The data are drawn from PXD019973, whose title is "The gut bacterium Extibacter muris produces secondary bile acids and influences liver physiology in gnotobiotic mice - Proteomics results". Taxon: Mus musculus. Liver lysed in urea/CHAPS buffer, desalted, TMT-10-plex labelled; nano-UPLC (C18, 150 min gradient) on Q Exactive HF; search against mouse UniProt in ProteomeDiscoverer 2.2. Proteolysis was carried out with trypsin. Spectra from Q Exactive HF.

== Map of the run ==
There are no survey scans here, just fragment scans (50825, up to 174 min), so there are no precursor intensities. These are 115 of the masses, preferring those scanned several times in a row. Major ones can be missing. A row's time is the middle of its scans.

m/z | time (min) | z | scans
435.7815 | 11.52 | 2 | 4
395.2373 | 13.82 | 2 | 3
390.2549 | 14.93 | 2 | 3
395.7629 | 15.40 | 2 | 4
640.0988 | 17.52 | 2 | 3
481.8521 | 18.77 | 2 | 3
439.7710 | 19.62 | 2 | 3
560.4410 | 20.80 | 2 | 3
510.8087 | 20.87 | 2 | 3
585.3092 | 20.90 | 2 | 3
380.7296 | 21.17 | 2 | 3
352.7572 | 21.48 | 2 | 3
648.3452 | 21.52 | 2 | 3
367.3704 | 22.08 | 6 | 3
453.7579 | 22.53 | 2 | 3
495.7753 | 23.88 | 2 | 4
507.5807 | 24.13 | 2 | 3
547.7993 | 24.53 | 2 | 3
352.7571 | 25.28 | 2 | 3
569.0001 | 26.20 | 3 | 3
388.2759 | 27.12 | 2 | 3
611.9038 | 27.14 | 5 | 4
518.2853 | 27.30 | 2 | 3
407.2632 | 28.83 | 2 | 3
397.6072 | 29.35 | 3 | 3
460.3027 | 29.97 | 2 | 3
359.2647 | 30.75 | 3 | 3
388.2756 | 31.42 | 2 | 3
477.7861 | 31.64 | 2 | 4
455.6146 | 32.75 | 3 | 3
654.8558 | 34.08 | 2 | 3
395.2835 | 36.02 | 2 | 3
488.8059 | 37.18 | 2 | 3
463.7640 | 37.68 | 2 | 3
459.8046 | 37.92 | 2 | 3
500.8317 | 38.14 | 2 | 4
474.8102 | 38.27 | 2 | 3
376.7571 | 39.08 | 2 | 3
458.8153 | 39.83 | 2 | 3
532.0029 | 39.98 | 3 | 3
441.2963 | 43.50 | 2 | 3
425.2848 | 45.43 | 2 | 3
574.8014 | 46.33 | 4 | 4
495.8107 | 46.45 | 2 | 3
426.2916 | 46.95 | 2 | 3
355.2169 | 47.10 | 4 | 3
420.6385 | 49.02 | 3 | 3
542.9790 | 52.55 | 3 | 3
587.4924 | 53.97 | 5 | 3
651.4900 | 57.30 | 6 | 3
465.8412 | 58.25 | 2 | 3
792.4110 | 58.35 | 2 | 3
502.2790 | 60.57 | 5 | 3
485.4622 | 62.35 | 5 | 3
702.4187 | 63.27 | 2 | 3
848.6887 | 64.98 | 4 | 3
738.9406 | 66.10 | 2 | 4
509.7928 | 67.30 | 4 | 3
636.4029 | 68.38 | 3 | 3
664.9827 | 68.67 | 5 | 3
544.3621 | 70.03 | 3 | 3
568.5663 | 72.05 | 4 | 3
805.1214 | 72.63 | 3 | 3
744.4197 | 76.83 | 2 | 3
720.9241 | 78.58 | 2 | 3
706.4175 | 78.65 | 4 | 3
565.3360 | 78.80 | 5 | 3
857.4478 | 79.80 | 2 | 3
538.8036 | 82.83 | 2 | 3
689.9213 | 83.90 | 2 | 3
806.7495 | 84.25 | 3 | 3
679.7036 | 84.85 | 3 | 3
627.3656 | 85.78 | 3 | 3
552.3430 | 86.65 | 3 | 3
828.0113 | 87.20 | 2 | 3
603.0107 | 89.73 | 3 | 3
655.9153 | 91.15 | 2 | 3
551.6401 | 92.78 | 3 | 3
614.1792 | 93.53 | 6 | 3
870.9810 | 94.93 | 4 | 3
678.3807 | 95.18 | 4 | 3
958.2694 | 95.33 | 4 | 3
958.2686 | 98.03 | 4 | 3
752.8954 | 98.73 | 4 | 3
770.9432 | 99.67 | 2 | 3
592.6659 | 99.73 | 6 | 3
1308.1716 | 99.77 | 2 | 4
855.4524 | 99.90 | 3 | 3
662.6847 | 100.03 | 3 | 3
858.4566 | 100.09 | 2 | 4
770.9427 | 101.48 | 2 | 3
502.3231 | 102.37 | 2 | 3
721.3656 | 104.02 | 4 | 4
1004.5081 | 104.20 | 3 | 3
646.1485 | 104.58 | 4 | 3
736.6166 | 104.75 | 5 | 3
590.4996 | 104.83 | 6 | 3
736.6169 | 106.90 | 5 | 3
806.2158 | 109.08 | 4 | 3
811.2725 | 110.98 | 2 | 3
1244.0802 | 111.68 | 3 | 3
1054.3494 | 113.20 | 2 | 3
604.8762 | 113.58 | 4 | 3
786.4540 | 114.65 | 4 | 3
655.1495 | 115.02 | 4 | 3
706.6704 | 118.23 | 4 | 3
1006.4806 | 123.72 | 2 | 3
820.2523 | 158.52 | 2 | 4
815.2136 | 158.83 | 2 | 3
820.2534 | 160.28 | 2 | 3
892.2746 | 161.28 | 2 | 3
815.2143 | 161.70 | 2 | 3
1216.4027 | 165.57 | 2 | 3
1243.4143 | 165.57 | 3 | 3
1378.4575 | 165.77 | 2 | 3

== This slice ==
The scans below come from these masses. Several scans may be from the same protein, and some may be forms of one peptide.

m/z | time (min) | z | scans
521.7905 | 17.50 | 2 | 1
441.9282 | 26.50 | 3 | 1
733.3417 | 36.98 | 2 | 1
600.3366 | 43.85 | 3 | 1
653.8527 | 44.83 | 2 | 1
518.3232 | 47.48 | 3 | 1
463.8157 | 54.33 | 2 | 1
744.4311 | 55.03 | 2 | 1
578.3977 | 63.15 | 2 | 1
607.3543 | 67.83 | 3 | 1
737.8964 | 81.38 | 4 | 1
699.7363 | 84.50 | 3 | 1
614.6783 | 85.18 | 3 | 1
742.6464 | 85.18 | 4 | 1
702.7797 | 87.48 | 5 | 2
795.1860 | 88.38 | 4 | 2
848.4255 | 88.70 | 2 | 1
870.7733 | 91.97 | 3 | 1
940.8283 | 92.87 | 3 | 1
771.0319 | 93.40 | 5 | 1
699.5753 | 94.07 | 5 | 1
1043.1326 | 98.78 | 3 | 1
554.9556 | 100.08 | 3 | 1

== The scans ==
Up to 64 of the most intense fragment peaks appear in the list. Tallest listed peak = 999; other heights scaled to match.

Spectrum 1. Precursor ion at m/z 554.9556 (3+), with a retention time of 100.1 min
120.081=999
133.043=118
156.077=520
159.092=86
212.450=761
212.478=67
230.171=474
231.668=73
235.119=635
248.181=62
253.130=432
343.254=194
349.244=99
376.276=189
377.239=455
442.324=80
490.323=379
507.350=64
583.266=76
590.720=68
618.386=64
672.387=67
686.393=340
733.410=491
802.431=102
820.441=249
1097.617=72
First choice: [+229.1629]-FIQDSIFGLC[+57.0215]PH 0.99
Peak labels:
156.077,y1 +H
253.130,y2 +P
583.266,y5 +GLC[+57.0215]
377.239,b1 +[+229.1629]-F
490.323,b2 +I
618.386,b3 +Q
733.410,b4 +D
820.441,b5 +S
235.119,y2-H2O
802.431,b5-H2O
349.244,a1
120.081,imm(F)
133.043,imm(C(cam))
230.171,cleaved tag

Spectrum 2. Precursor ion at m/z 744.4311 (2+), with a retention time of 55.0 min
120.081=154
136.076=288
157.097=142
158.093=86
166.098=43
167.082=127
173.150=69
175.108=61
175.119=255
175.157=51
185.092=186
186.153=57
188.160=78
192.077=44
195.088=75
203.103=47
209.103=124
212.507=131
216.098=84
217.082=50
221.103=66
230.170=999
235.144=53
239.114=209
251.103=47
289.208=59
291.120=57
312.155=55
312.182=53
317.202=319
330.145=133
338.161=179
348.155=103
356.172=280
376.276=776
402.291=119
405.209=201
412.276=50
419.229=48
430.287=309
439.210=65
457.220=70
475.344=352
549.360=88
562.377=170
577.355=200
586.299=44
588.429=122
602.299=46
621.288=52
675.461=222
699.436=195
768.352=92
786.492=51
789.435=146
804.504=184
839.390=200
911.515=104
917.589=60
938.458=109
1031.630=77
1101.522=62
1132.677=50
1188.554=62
First choice: FAHTNIESLVK[+229.1629] 0.90
Peak labels:
376.276,y1 +K[+229.1629]
475.344,y2 +V
588.429,y3 +L
675.461,y4 +S
804.504,y5 +E
917.589,y6 +I
1031.630,y7 +N
1132.677,y8 +T
356.172,b3 +FAH
457.220,b4 +T
786.492,y5-H2O
338.161,b3-H2O
439.210,b4-H2O
120.081,imm(F)
230.170,cleaved tag

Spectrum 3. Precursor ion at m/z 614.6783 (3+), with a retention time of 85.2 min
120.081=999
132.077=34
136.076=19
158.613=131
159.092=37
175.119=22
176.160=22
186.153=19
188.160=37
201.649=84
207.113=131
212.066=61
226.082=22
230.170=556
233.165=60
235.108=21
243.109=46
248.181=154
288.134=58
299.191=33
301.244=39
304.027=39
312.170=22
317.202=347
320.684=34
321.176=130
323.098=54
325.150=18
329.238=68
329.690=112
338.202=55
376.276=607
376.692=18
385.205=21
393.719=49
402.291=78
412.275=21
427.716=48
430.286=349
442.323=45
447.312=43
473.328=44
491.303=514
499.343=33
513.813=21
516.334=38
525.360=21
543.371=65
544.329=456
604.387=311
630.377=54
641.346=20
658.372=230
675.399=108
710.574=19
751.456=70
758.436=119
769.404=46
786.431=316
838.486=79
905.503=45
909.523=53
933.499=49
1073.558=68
First choice: [+229.1629]-SLNNQFASFIDK[+229.1629] 0.99
Peak labels:
376.276,y1 +K[+229.1629]
491.303,y2 +D
604.387,y3 +I
751.456,y4 +F
838.486,y5 +S
909.523,y6 +A
317.202,b1 +[+229.1629]-S
430.286,b2 +L
544.329,b3 +N
658.372,b4 +N
786.431,b5 +Q
933.499,b6 +F
412.275,b2-H2O
641.346,b4-NH3
769.404,b5-NH3
1073.558,b8-H2O
402.291,a2
516.334,a3
630.377,a4
758.436,a5
905.503,a6
207.113,int. SF-CO
235.108,int. SF
243.109,int. NQ
120.081,imm(F)
230.170,cleaved tag

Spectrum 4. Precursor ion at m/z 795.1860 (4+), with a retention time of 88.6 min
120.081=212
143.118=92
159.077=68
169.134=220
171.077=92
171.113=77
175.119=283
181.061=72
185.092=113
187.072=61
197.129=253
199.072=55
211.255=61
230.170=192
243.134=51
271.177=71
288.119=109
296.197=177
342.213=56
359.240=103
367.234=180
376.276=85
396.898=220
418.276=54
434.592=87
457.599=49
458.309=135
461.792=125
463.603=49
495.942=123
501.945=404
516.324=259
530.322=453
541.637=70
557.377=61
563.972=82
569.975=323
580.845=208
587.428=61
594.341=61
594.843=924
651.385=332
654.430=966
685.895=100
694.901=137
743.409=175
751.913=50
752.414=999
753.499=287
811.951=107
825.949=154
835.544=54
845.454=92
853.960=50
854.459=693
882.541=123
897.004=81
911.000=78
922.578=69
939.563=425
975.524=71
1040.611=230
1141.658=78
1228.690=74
First choice: [+229.1629]-K[+229.1629]TFSHELSDFGLESTTGEVPVVAIR 0.99
Peak labels:
175.119,y1 +R
359.240,y3 +AI
458.309,y4 +V
557.377,y5 +V
654.430,y6 +P
753.499,y7 +V
882.541,y8 +E
939.563,y9 +G
1040.611,y10 +T
1141.658,y11 +T
1228.690,y12 +S
587.428,b1 +[+229.1629]-K[+229.1629]
835.544,b3 +TF
418.276,b3^2+
922.578,b4 +S
461.792,b4^2+
530.322,b5^2+ +H
594.843,b6^2+ +E
396.898,b6^3+
651.385,b7^2+ +L
434.592,b7^3+
694.901,b8^2+ +S
463.603,b8^3+
752.414,b9^2+ +D
501.945,b9^3+
825.949,b10^2+ +F
854.459,b11^2+ +G
569.975,b11^3+
911.000,b12^2+ +L
975.524,b13^2+ +E
271.177,y2-NH3
342.213,y3-NH3
685.895,b8-H2O^2+
743.409,b9-H2O^2+
845.454,b11-H2O^2+
143.118,int. GL-CO
159.077,int. TG
169.134,int. VP-CO
171.113,int. GL
187.072,int. GE
197.129,int. VP
243.134,int. EL
288.119,int. TGE
296.197,int. VPV
367.234,int. PVVA
120.081,imm(F)
230.170,cleaved tag

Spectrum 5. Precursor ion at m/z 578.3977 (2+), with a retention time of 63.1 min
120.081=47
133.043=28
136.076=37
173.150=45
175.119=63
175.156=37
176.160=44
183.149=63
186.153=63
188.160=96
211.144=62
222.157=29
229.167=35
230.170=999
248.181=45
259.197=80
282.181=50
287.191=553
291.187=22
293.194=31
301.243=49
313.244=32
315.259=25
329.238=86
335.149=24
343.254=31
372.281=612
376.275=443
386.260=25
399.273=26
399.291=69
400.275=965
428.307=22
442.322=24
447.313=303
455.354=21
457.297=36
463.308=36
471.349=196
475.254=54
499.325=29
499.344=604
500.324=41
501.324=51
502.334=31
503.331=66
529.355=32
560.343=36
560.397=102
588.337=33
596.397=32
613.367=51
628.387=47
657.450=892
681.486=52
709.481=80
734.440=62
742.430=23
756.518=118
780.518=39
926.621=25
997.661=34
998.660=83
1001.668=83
First choice: [+229.1629]-GIVPLAK[+229.1629] 0.99
Peak labels:
376.275,y1 +K[+229.1629]
447.313,y2 +A
560.397,y3 +L
657.450,y4 +P
756.518,y5 +V
287.191,b1 +[+229.1629]-G
400.275,b2 +I
499.344,b3 +V
596.397,b4 +P
709.481,b5 +L
780.518,b6 +A
259.197,a1
372.281,a2
471.349,a3
681.486,a5
183.149,int. PL-CO
211.144,int. PL
282.181,int. PLA
230.170,cleaved tag

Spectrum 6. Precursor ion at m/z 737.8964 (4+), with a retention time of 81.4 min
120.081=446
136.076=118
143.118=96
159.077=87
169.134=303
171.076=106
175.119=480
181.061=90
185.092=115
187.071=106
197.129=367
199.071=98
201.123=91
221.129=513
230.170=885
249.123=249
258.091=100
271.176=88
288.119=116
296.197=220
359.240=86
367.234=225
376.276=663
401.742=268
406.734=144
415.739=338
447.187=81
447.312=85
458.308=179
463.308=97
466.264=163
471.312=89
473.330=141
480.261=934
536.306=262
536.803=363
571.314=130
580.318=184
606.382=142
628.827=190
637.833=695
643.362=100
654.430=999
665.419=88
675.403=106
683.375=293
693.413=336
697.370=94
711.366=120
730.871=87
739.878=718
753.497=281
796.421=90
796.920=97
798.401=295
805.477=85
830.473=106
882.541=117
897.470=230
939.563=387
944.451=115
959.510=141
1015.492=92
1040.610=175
Relative to scan 4, this peptide measures about 229.16 Da lighter. Recurring here: scan 4's y1, y3, y4, y6, y7, y8, y9 and y10. Moved by the same mass, divided by the ion's charge: scan 4's b3 to 606.382, b4 to 693.413, b5^2+ to 415.739, b6^2+ to 480.261, b7^2+ to 536.803.
First choice: [+229.1629]-KTFSHELSDFGLESTTGEVPVVAIR 0.90; K[+229.1629]TFSHELSDFGLESTTGEVPVVAIR 0.10
Peak labels (first sequence):
175.119,y1 +R
359.240,y3 +AI
458.308,y4 +V
654.430,y6 +PV
753.497,y7 +V
882.541,y8 +E
939.563,y9 +G
1040.610,y10 +T
606.382,b3 +[+229.1629]-KTF
693.413,b4 +S
830.473,b5 +H
415.739,b5^2+
959.510,b6 +E
480.261,b6^2+
536.803,b7^2+ +L
580.318,b8^2+ +S
637.833,b9^2+ +D
711.366,b10^2+ +F
739.878,b11^2+ +G
796.421,b12^2+ +L
271.176,y2-NH3
675.403,b4-H2O
406.734,b5-H2O^2+
571.314,b8-H2O^2+
628.827,b9-H2O^2+
730.871,b11-H2O^2+
665.419,a4
159.077,int. TG
169.134,int. VP-CO
187.071,int. GE
197.129,int. VP
201.123,int. LS
221.129,int. TF-CO
249.123,int. TF
288.119,int. TGE
296.197,int. VPV
367.234,int. PVVA
120.081,imm(F)
230.170,cleaved tag
796.920,b12^2+ iso1

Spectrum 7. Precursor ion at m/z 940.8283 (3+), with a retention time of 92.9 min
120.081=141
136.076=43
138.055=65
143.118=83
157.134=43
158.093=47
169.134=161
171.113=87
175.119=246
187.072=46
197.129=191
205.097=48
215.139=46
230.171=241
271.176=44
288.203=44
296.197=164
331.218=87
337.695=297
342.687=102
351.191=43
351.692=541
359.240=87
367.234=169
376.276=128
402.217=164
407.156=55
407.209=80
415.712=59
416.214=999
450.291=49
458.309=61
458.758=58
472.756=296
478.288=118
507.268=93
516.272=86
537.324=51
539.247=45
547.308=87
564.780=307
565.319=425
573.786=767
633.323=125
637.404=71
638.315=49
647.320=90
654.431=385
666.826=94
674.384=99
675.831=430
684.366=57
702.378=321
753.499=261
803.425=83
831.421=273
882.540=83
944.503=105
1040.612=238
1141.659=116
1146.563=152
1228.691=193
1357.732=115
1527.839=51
Compared with scan 6, this peptide measures about 128.09 Da lighter. Shared peaks include that scan's y1, y3, y4, y6, y7, y8 and y10. Moved by the same mass, divided by the ion's charge: scan 6's b3 to 478.288 (b2 here), b4 to 565.319 (b3 here), b5 to 702.378 (b4 here), b5^2+ to 351.692 (b4^2+ here), b6 to 831.421 (b5 here).
First choice: [+229.1629]-TFSHELSDFGLESTTGEVPVVAIR 0.99
Peak labels:
175.119,y1 +R
288.203,y2 +I
359.240,y3 +A
458.309,y4 +V
654.431,y6 +PV
753.499,y7 +V
882.540,y8 +E
1040.612,y10 +TG
1141.659,y11 +T
1228.691,y12 +S
1357.732,y13 +E
1527.839,y15 +GL
331.218,b1 +[+229.1629]-T
478.288,b2 +F
565.319,b3 +S
702.378,b4 +H
351.692,b4^2+
831.421,b5 +E
416.214,b5^2+
944.503,b6 +L
472.756,b6^2+
516.272,b7^2+ +S
1146.563,b8 +D
573.786,b8^2+
647.320,b9^2+ +F
675.831,b10^2+ +G
158.093,y1-NH3
271.176,y2-NH3
637.404,y6-NH3
547.308,b3-H2O
684.366,b4-H2O
342.687,b4-H2O^2+
407.209,b5-H2O^2+
507.268,b7-H2O^2+
564.780,b8-H2O^2+
638.315,b9-H2O^2+
666.826,b10-H2O^2+
450.291,a2
537.324,a3
674.384,a4
803.425,a5
143.118,int. GL-CO
169.134,int. VP-CO
171.113,int. GL
187.072,int. GE
197.129,int. VP
205.097,int. FG
296.197,int. VPV
367.234,int. PVVA
407.156,int. SDFG
120.081,imm(F)
230.171,cleaved tag

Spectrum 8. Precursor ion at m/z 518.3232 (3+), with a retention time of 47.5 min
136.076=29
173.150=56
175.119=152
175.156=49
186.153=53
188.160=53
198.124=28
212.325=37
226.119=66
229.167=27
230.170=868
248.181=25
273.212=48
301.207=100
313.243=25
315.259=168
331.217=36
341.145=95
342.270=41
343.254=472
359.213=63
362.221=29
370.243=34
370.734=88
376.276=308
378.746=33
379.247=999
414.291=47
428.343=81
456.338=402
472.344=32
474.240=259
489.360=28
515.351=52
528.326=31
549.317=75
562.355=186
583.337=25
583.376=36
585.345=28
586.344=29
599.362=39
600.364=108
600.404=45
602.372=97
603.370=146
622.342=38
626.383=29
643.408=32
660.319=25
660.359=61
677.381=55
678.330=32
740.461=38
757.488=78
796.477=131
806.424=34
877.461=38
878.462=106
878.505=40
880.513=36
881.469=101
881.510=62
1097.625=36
First choice: [+229.1629]-LLPQDPQK[+229.1629]R 0.98
Peak labels:
175.119,y1 +R
757.488,y4 +PQK[+229.1629]
379.247,y4^2+
1097.625,y7 +PQD
549.317,y7^2+
343.254,b1 +[+229.1629]-L
456.338,b2 +L
796.477,b5 +PQD
515.351,y2-NH3
643.408,y3-NH3
740.461,y4-NH3
370.734,y4-NH3^2+
315.259,a1
428.343,a2
198.124,int. PQ-CO
226.119,int. PQ
341.145,int. PQD
583.376,int. PQK[+229.1629]
230.170,cleaved tag

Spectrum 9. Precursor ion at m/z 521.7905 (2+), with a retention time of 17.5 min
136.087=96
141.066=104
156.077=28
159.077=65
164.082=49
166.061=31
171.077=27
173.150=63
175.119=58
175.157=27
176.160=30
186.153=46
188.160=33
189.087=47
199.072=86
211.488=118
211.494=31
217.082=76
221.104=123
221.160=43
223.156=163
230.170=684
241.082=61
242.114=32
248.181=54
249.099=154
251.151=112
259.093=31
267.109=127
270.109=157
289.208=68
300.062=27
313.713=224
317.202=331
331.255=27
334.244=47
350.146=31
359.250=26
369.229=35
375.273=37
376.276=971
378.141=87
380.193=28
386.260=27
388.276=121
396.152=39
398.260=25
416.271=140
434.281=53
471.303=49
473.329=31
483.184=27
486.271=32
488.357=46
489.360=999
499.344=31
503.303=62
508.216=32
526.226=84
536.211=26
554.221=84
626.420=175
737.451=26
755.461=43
First choice: [+42.0106]-DTSHAIK[+229.1629] 0.98
Peak labels:
376.276,y1 +K[+229.1629]
489.360,y2 +I
259.093,b2 +[+42.0106]-DT
483.184,b4 +SH
554.221,b5 +A
359.250,y1-NH3
241.082,b2-H2O
536.211,b5-H2O
526.226,a5
230.170,cleaved tag

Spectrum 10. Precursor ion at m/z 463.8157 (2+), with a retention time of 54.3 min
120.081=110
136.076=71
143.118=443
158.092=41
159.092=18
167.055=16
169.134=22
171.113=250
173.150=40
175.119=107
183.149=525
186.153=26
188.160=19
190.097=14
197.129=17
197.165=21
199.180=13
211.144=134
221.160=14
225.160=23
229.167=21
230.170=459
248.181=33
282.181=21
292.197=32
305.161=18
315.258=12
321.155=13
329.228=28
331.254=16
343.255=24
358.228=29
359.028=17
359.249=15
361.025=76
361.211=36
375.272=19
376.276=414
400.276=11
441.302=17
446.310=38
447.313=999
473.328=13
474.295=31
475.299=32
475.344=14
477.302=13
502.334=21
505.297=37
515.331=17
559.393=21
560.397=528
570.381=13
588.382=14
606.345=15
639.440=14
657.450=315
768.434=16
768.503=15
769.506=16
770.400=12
Relative to scan 5, the neutral mass is about 229.16 Da lighter. Shared peaks include that scan's y1, y2, y3 and y4. Moved by the same mass: scan 5's b2 to 171.113.
First choice: GIVPLAK[+229.1629] 0.95
Peak labels:
376.276,y1 +K[+229.1629]
447.313,y2 +A
560.397,y3 +L
657.450,y4 +P
329.228,y4^2+
171.113,b2 +GI
359.249,y1-NH3
639.440,y4-H2O
143.118,a2
169.134,int. VP-CO
183.149,int. PL-CO
197.129,int. VP
211.144,int. PL
282.181,int. PLA
230.170,cleaved tag

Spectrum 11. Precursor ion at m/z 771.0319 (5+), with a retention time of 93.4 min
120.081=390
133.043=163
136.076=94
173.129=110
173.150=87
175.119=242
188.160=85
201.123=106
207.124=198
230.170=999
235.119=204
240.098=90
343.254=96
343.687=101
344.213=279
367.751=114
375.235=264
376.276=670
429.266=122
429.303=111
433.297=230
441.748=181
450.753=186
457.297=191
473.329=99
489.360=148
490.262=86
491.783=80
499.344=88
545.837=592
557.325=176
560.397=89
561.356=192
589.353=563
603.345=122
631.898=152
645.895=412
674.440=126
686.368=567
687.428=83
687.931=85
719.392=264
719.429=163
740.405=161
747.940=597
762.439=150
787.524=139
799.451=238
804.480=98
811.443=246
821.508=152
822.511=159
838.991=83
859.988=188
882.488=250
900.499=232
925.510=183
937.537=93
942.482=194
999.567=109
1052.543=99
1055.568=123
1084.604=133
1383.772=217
First choice: [+229.1629]-K[+229.1629]FIQDSIFGLC[+57.0215]PHMTEDNK[+229.1629]DLIQGK[+229.1629] 0.90
Peak labels:
376.276,y1 +K[+229.1629]
433.297,y2 +G
561.356,y3 +Q
674.440,y4 +I
787.524,y5 +L
687.428,y8^2+ +NK[+229.1629]D
859.988,y11^2+ +TED
925.510,y12^2+ +M
367.751,b2^2+ +[+229.1629]-K[+229.1629]F
545.837,b5^2+ +IQD
589.353,b6^2+ +S
645.895,b7^2+ +I
719.429,b8^2+ +F
747.940,b9^2+ +G
804.480,b10^2+ +L
120.081,imm(F)
133.043,imm(C(cam))
230.170,cleaved tag
687.931,y8^2+ iso1

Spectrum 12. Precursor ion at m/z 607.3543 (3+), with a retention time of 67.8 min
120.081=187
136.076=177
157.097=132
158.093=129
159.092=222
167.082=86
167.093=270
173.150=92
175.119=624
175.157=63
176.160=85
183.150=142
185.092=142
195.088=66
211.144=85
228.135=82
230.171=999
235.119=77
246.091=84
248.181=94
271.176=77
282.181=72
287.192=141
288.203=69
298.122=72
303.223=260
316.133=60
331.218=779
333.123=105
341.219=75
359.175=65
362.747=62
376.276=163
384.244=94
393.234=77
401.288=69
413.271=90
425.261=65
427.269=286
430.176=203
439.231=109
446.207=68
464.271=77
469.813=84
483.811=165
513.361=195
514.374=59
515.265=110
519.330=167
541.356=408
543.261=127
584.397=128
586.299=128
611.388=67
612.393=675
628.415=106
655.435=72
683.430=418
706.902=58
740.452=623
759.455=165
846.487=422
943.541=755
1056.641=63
First choice: [+229.1629]-TPIAAGHPSMNLLLR 0.99
Peak labels:
175.119,y1 +R
288.203,y2 +L
401.288,y3 +L
514.374,y4 +L
628.415,y5 +N
759.455,y6 +M
846.487,y7 +S
943.541,y8 +P
331.218,b1 +[+229.1629]-T
541.356,b3 +PI
612.393,b4 +A
683.430,b5 +A
740.452,b6 +G
158.093,y1-NH3
271.176,y2-NH3
611.388,y5-NH3
303.223,a1
513.361,a3
584.397,a4
655.435,a5
157.097,int. PS-CO
167.082,int. PS-H2O
167.093,int. GH-CO
183.150,int. PI-CO
185.092,int. PS
195.088,int. GH
211.144,int. PI
228.135,int. NL
235.119,int. HP
246.091,int. MN
282.181,int. PIA
298.122,int. PSM-H2O
316.133,int. PSM
333.123,int. SMN
341.219,int. NLL
359.175,int. MNL
430.176,int. PSMN
446.207,int. SMNL
543.261,int. PSMNL
230.171,cleaved tag

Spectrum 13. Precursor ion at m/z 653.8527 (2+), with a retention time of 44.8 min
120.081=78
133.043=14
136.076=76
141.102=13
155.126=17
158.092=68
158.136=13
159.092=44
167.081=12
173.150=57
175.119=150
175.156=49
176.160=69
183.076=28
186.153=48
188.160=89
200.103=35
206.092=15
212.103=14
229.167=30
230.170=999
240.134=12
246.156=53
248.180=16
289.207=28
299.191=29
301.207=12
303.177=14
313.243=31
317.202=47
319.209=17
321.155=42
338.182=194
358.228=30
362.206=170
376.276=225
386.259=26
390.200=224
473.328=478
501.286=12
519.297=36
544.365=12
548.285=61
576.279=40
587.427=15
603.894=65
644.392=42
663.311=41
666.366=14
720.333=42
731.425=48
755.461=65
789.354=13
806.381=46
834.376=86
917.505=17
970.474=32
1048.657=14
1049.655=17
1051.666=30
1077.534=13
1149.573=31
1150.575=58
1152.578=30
First choice: [+229.1629]-C[+57.0215]WSGNPK[+229.1629] 0.99
Peak labels:
376.276,y1 +K[+229.1629]
473.328,y2 +P
644.392,y4 +GN
731.425,y5 +S
917.505,y6 +W
390.200,b1 +[+229.1629]-C[+57.0215]
576.279,b2 +W
663.311,b3 +S
720.333,b4 +G
834.376,b5 +N
362.206,a1
548.285,a2
806.381,a5
133.043,imm(C(cam))
159.092,imm(W)
230.170,cleaved tag

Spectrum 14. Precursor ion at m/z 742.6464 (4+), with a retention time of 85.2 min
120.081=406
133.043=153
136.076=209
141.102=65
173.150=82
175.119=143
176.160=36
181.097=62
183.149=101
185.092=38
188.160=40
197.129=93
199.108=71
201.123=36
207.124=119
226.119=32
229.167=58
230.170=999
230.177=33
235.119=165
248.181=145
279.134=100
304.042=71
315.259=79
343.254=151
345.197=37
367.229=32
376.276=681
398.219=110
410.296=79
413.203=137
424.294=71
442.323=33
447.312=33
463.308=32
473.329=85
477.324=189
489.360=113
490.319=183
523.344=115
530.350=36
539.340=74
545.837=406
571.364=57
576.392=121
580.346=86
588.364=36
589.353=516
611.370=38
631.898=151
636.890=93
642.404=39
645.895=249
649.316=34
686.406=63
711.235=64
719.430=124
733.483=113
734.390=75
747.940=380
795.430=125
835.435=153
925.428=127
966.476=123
Against scan 11, the neutral mass is about 883.57 Da lighter. Shared peaks include scan 11's b5^2+, b6^2+, b7^2+, b8^2+, b9^2+ and y1.
First choice: [+229.1629]-K[+229.1629]FIQDSIFGLC[+57.0215]PHMTEDNK[+229.1629] 0.99
Peak labels:
376.276,y1 +K[+229.1629]
490.319,y2 +N
734.390,y4 +ED
835.435,y5 +T
966.476,y6 +M
424.294,b3^2+ +[+229.1629]-K[+229.1629]FI
545.837,b5^2+ +QD
589.353,b6^2+ +S
645.895,b7^2+ +I
719.430,b8^2+ +F
747.940,b9^2+ +G
580.346,b6-H2O^2+
636.890,b7-H2O^2+
201.123,int. SI
207.124,int. PH-CO
235.119,int. PH
120.081,imm(F)
133.043,imm(C(cam))
230.170,cleaved tag

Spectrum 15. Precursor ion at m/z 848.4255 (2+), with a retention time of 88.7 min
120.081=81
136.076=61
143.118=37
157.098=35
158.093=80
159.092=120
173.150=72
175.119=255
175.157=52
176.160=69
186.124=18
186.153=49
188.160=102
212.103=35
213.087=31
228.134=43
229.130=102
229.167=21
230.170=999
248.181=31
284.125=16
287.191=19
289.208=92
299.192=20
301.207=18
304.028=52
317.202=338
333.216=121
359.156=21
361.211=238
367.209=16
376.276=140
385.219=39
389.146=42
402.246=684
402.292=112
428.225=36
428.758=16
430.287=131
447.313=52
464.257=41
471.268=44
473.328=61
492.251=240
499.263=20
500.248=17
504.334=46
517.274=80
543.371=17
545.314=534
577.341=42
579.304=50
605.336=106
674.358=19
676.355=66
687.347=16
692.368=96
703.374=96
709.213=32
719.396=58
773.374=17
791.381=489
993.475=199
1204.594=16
First choice: [+229.1629]-MMLSWDVSN[+0.9840]GVAR 0.99
Peak labels:
175.119,y1 +R
402.246,y4 +GVA
517.274,y5 +N[+0.9840]
703.374,y7 +VS
1204.594,y11
361.211,b1 +[+229.1629]-M
492.251,b2 +M
605.336,b3 +L
692.368,b4 +S
993.475,b6 +WD
158.093,y1-NH3
229.130,y2-NH3
385.219,y4-NH3
500.248,y5-NH3
674.358,b4-H2O
333.216,a1
464.257,a2
577.341,a3
228.134,int. GVA
359.156,int. VSN[+0.9840]G
389.146,int. SWD
159.092,imm(W)
230.170,cleaved tag

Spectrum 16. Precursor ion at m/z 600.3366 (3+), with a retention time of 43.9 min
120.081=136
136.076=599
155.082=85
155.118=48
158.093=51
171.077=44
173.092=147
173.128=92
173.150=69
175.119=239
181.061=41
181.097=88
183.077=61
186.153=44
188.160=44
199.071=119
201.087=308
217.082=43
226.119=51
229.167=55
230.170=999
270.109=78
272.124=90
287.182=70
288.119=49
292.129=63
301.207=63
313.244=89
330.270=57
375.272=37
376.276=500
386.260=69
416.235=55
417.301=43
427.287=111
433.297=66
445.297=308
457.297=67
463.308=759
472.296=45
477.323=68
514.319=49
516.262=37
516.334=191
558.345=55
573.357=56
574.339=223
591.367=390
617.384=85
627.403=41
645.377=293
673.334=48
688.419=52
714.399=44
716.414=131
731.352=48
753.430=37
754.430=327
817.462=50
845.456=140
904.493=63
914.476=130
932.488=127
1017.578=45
First choice: SK[+229.1629]AEAESLYQSK[+229.1629] 0.99
Peak labels:
376.276,y1 +K[+229.1629]
463.308,y2 +S
591.367,y3 +Q
754.430,y4 +Y
445.297,b2 +SK[+229.1629]
516.334,b3 +A
645.377,b4 +E
716.414,b5 +A
845.456,b6 +E
932.488,b7 +S
573.357,y3-H2O
574.339,y3-NH3
287.182,y3-H2O^2+
427.287,b2-H2O
914.476,b7-H2O
417.301,a2
617.384,a4
688.419,a5
817.462,a6
904.493,a7
173.092,int. AE-CO
183.077,int. AE-H2O
199.071,int. ES-H2O
201.087,int. AE
217.082,int. ES
270.109,int. AES-H2O
272.124,int. AEA
288.119,int. AES
292.129,int. YQ
558.345,int. K[+229.1629]AE
136.076,imm(Y)
230.170,cleaved tag

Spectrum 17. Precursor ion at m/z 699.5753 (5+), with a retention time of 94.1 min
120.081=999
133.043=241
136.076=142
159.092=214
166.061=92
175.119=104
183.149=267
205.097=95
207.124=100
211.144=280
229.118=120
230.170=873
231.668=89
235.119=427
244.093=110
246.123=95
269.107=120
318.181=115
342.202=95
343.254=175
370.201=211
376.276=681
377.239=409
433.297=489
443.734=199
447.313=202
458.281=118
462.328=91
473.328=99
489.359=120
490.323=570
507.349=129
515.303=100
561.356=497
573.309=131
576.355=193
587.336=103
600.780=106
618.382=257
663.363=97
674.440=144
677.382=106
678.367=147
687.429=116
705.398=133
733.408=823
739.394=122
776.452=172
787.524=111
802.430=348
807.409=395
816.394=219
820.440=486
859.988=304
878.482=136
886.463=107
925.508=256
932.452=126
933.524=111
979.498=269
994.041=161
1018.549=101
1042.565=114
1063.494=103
Compared with scan 11, this peptide measures about 357.28 Da lighter. Recurring here: scan 11's y1, y2, y3, y4, y5, y8^2+, y11^2+ and y12^2+.
First choice: [+229.1629]-FIQDSIFGLC[+57.0215]PHMTEDNK[+229.1629]DLIQGK[+229.1629] 0.99
Peak labels:
376.276,y1 +K[+229.1629]
433.297,y2 +G
561.356,y3 +Q
674.440,y4 +I
787.524,y5 +L
687.429,y8^2+ +NK[+229.1629]D
859.988,y11^2+ +TED
925.508,y12^2+ +M
994.041,y13^2+ +H
1042.565,y14^2+ +P
377.239,b1 +[+229.1629]-F
490.323,b2 +I
618.382,b3 +Q
733.408,b4 +D
820.440,b5 +S
933.524,b6 +I
802.430,b5-H2O
462.328,a2
205.097,int. FG
207.124,int. PH-CO
229.118,int. DL
235.119,int. PH
244.093,int. QD
269.107,int. HM
318.181,int. IFG
342.202,int. DLI
587.336,int. DNK[+229.1629]
120.081,imm(F)
133.043,imm(C(cam))
230.170,cleaved tag

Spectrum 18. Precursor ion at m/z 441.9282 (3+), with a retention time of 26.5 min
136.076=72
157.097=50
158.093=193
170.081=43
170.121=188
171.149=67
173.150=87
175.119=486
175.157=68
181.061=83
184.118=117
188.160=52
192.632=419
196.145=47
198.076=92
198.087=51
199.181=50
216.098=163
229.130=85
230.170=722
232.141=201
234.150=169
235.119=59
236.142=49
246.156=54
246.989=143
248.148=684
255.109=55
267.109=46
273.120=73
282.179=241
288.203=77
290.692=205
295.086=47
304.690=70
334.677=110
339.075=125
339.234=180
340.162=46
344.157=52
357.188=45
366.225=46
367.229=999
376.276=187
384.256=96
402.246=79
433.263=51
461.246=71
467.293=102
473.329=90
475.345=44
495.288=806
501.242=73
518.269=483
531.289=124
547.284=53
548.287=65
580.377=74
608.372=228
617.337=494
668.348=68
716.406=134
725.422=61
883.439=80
First choice: [+229.1629]-HQLVVGSQAR 0.99
Peak labels:
175.119,y1 +R
246.156,y2 +A
461.246,y4 +SQ
518.269,y5 +G
617.337,y6 +V
716.406,y7 +V
367.229,b1 +[+229.1629]-H
184.118,b1^2+
495.288,b2 +Q
248.148,b2^2+
608.372,b3 +L
304.690,b3^2+
158.093,y1-NH3
229.130,y2-NH3
357.188,y3-NH3
501.242,y5-NH3
339.234,a1
467.293,a2
580.377,a3
157.097,int. VG
198.087,int. SQ-H2O
216.098,int. SQ
255.109,int. GSQ-H2O
273.120,int. GSQ
344.157,int. GSQA
230.170,cleaved tag

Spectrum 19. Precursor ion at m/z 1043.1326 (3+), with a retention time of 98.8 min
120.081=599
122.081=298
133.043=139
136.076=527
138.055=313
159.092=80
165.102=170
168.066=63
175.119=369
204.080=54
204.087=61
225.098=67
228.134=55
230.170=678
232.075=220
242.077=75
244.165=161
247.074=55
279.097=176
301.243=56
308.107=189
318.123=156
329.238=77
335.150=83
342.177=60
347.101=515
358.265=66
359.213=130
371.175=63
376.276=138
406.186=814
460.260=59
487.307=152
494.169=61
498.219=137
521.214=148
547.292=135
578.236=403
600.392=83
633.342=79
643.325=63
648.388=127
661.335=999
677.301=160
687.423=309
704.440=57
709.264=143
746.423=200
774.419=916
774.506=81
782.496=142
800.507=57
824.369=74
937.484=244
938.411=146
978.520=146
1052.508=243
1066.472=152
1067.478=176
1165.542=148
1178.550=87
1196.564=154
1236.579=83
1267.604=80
First choice: [+229.1629]-ETSNIYDGSAFC[+57.0215]ADMAVQNFVGDAC[+57.0215]R 0.99
Peak labels:
175.119,y1 +R
335.150,y2 +C[+57.0215]
406.186,y3 +A
521.214,y4 +D
578.236,y5 +G
677.301,y6 +V
824.369,y7 +F
938.411,y8 +N
1066.472,y9 +Q
1165.542,y10 +V
1236.579,y11 +A
359.213,b1 +[+229.1629]-E
460.260,b2 +T
547.292,b3 +S
661.335,b4 +N
774.419,b5 +I
937.484,b6 +Y
1052.508,b7 +D
1196.564,b9 +GS
1267.604,b10 +A
318.123,y2-NH3
643.325,b4-H2O
1178.550,b9-H2O
633.342,a4
746.423,a5
204.080,int. C[+57.0215]A-CO
228.134,int. NI
232.075,int. C[+57.0215]A
247.074,int. DM
279.097,int. YD
308.107,int. FC[+57.0215]
342.177,int. VQN
347.101,int. C[+57.0215]AD
494.169,int. FC[+57.0215]AD
120.081,imm(F)
133.043,imm(C(cam))
136.076,imm(Y)
230.170,cleaved tag
1067.478,y9 iso1

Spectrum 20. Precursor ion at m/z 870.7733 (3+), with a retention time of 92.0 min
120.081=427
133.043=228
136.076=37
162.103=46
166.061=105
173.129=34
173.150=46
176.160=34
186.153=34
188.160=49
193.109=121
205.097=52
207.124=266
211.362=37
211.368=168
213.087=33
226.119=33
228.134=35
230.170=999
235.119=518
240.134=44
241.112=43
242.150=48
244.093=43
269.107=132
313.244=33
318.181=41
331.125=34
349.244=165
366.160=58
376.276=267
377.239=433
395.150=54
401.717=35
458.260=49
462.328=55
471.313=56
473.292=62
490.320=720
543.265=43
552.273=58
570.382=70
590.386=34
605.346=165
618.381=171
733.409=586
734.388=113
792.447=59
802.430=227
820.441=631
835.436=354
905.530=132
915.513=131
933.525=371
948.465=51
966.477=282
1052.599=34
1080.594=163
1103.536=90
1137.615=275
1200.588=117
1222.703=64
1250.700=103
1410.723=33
Relative to scan 14, this peptide measures about 357.26 Da lighter. Shared peaks include scan 14's y1, y4, y5 and y6.
First choice: [+229.1629]-FIQDSIFGLC[+57.0215]PHMTEDNK[+229.1629] 0.99
Peak labels:
376.276,y1 +K[+229.1629]
605.346,y3 +DN
734.388,y4 +E
835.436,y5 +T
966.477,y6 +M
1103.536,y7 +H
552.273,y7^2+
1200.588,y8 +P
377.239,b1 +[+229.1629]-F
490.320,b2 +I
618.381,b3 +Q
733.409,b4 +D
820.441,b5 +S
933.525,b6 +I
1080.594,b7 +F
1137.615,b8 +G
1250.700,b9 +L
1410.723,b10 +C[+57.0215]
473.292,y2-NH3
948.465,y6-H2O
543.265,y7-H2O^2+
802.430,b5-H2O
915.513,b6-H2O
349.244,a1
462.328,a2
590.386,a3
792.447,a5
905.530,a6
1052.599,a7
1222.703,a9
205.097,int. FG
207.124,int. PH-CO
235.119,int. PH
241.112,int. HM-CO
242.150,int. IQ
244.093,int. QD
269.107,int. HM
318.181,int. IFG
331.125,int. QDS
366.160,int. PHM
395.150,int. C[+57.0215]PH
120.081,imm(F)
133.043,imm(C(cam))
230.170,cleaved tag

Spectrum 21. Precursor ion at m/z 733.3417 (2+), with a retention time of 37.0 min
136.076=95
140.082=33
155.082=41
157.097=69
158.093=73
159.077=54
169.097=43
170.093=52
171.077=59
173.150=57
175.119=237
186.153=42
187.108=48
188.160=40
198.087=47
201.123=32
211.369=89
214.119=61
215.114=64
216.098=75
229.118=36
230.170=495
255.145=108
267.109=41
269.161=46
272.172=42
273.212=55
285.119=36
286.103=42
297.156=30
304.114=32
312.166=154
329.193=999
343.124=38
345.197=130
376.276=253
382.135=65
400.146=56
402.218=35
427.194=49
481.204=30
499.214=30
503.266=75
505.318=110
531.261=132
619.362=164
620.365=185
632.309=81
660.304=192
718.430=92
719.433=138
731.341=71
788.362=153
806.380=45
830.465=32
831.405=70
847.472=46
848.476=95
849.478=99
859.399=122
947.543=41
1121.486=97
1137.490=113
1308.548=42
First choice: [+229.1629]-DGEEAGAYDGPR 0.99
Peak labels:
175.119,y1 +R
272.172,y2 +P
329.193,y3 +G
806.380,y8
1121.486,y11 +GEE
345.197,b1 +[+229.1629]-D
402.218,b2 +G
531.261,b3 +E
660.304,b4 +E
731.341,b5 +A
788.362,b6 +G
859.399,b7 +A
1137.490,b9 +YD
158.093,y1-NH3
255.145,y2-NH3
312.166,y3-NH3
427.194,y4-NH3
503.266,a3
632.309,a4
831.405,a7
155.082,int. GP
136.076,imm(Y)
230.170,cleaved tag

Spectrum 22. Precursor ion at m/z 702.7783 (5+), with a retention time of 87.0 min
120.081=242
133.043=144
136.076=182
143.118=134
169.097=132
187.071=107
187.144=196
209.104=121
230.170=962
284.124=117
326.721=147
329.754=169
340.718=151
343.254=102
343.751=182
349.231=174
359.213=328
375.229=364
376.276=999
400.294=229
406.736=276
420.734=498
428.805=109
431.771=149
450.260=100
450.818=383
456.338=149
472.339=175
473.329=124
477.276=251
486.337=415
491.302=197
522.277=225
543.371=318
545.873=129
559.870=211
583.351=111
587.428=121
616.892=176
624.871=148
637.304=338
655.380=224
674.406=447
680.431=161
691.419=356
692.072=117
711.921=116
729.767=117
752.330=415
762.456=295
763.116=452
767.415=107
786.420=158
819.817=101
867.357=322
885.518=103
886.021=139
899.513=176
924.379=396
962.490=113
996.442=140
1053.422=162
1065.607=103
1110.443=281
First choice: [+229.1629]-EYDDN[+0.9840]GEGITIFRPLHLANK[+229.1629]FEDK[+229.1629] 0.99
Peak labels:
376.276,y1 +K[+229.1629]
491.302,y2 +D
767.415,y4 +FE
655.380,y7^2+ +ANK[+229.1629]
711.921,y8^2+ +L
885.518,y11^2+ +PLH
763.116,y15^3+
819.817,y17^3+ +GI
359.213,b1 +[+229.1629]-E
522.277,b2 +Y
637.304,b3 +D
752.330,b4 +D
867.357,b5 +N[+0.9840]
924.379,b6 +G
1053.422,b7 +E
1110.443,b8 +G
120.081,imm(F)
136.076,imm(Y)
230.170,cleaved tag
886.021,y11^2+ iso1

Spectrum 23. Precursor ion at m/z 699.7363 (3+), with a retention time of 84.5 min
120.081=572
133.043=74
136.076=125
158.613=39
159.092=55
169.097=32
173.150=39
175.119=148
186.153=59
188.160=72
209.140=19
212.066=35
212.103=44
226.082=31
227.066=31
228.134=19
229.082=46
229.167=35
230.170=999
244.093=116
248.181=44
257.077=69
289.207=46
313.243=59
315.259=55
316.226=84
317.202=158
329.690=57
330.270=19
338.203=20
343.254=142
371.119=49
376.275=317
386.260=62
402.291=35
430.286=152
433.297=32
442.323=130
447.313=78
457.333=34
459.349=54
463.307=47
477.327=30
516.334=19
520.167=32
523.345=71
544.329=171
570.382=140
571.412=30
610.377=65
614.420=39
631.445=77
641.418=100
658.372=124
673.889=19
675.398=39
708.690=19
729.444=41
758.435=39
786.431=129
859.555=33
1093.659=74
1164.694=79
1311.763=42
Relative to scan 3, this peptide measures about 255.17 Da heavier. Shared peaks include scan 3's b1, b2, b3, b4 and b5. Shifted by that mass: that scan's y1 to 631.445 (y3 here), y3 to 859.555 (y5 here), y5 to 1093.659 (y7 here), y6 to 1164.694 (y8 here).
First choice: [+229.1629]-SLNNQFASFIDK[+229.1629]VR 0.99
Peak labels:
175.119,y1 +R
631.445,y3 +K[+229.1629]V
316.226,y3^2+
859.555,y5 +ID
1093.659,y7 +SF
1164.694,y8 +A
1311.763,y9 +F
317.202,b1 +[+229.1629]-S
430.286,b2 +L
544.329,b3 +N
658.372,b4 +N
786.431,b5 +Q
614.420,y3-NH3
729.444,y4-NH3
289.207,a1
402.291,a2
516.334,a3
758.435,a5
120.081,imm(F)
230.170,cleaved tag

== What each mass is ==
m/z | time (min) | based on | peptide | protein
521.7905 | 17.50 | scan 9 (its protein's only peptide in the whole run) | [+42.0106]-DTSHAIK[+229.1629] | Ly6i (rests on one peptide)
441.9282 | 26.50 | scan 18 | [+229.1629]-HQLVVGSQAR | Uroc1
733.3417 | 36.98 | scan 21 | [+229.1629]-DGEEAGAYDGPR | Pdia3
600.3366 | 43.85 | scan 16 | SK[+229.1629]AEAESLYQSK[+229.1629] | KRT1 of Homo sapiens (or a close relative), a contaminant
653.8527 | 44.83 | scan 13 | [+229.1629]-C[+57.0215]WSGNPK[+229.1629] | Uroc1
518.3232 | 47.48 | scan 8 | [+229.1629]-LLPQDPQK[+229.1629]R | Gstz1
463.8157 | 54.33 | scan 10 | GIVPLAK[+229.1629] | Pdia3
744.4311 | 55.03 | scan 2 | FAHTNIESLVK[+229.1629] | Pdia3
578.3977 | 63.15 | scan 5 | [+229.1629]-GIVPLAK[+229.1629] | Pdia3
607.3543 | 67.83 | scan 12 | [+229.1629]-TPIAAGHPSMNLLLR | Idh3a
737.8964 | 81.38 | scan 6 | [+229.1629]-KTFSHELSDFGLESTTGEVPVVAIR (site uncertain) | Pdia3
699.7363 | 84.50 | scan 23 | [+229.1629]-SLNNQFASFIDK[+229.1629]VR | KRT1 of Homo sapiens (or a close relative), a contaminant
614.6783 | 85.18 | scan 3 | [+229.1629]-SLNNQFASFIDK[+229.1629] | KRT1 of Homo sapiens (or a close relative), a contaminant
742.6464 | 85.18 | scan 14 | [+229.1629]-K[+229.1629]FIQDSIFGLC[+57.0215]PHMTEDNK[+229.1629] | Pdia3
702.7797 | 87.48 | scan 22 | [+229.1629]-EYDDN[+0.9840]GEGITIFRPLHLANK[+229.1629]FEDK[+229.1629] | Pdia3
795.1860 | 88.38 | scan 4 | [+229.1629]-K[+229.1629]TFSHELSDFGLESTTGEVPVVAIR | Pdia3
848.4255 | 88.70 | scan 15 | [+229.1629]-MMLSWDVSN[+0.9840]GVAR | Uroc1
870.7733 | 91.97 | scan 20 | [+229.1629]-FIQDSIFGLC[+57.0215]PHMTEDNK[+229.1629] | Pdia3
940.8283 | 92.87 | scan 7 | [+229.1629]-TFSHELSDFGLESTTGEVPVVAIR | Pdia3
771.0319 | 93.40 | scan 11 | [+229.1629]-K[+229.1629]FIQDSIFGLC[+57.0215]PHMTEDNK[+229.1629]DLIQGK[+229.1629] | Pdia3
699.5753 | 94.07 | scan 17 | [+229.1629]-FIQDSIFGLC[+57.0215]PHMTEDNK[+229.1629]DLIQGK[+229.1629] | Pdia3
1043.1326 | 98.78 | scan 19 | [+229.1629]-ETSNIYDGSAFC[+57.0215]ADMAVQNFVGDAC[+57.0215]R | Uroc1
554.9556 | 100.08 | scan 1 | [+229.1629]-FIQDSIFGLC[+57.0215]PH | Pdia3

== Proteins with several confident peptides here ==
- Scans 1, 2, 4, 5, 6, 7, 10, 11, 14, 17, 20, 21 and 22: 11 peptides of Protein disulfide-isomerase A3 (Pdia3, P27773). These scans cover residues 76-82, 108-119, 184-218, 234-258 and 305-329 of its 505 residues.
- Scans 3, 16 and 23: 3 peptides of Keratin, type II cytoskeletal 1 (KRT1, P04264, Homo sapiens), a common contaminant. These scans cover residues 186-199 and 365-376 of its 644 residues.
- Scans 13, 15, 18 and 19: 4 peptides of Urocanate hydratase (Uroc1, Q8VC12). These scans cover residues 501-510, 557-582, 621-633 and 635-641 of its 676 residues.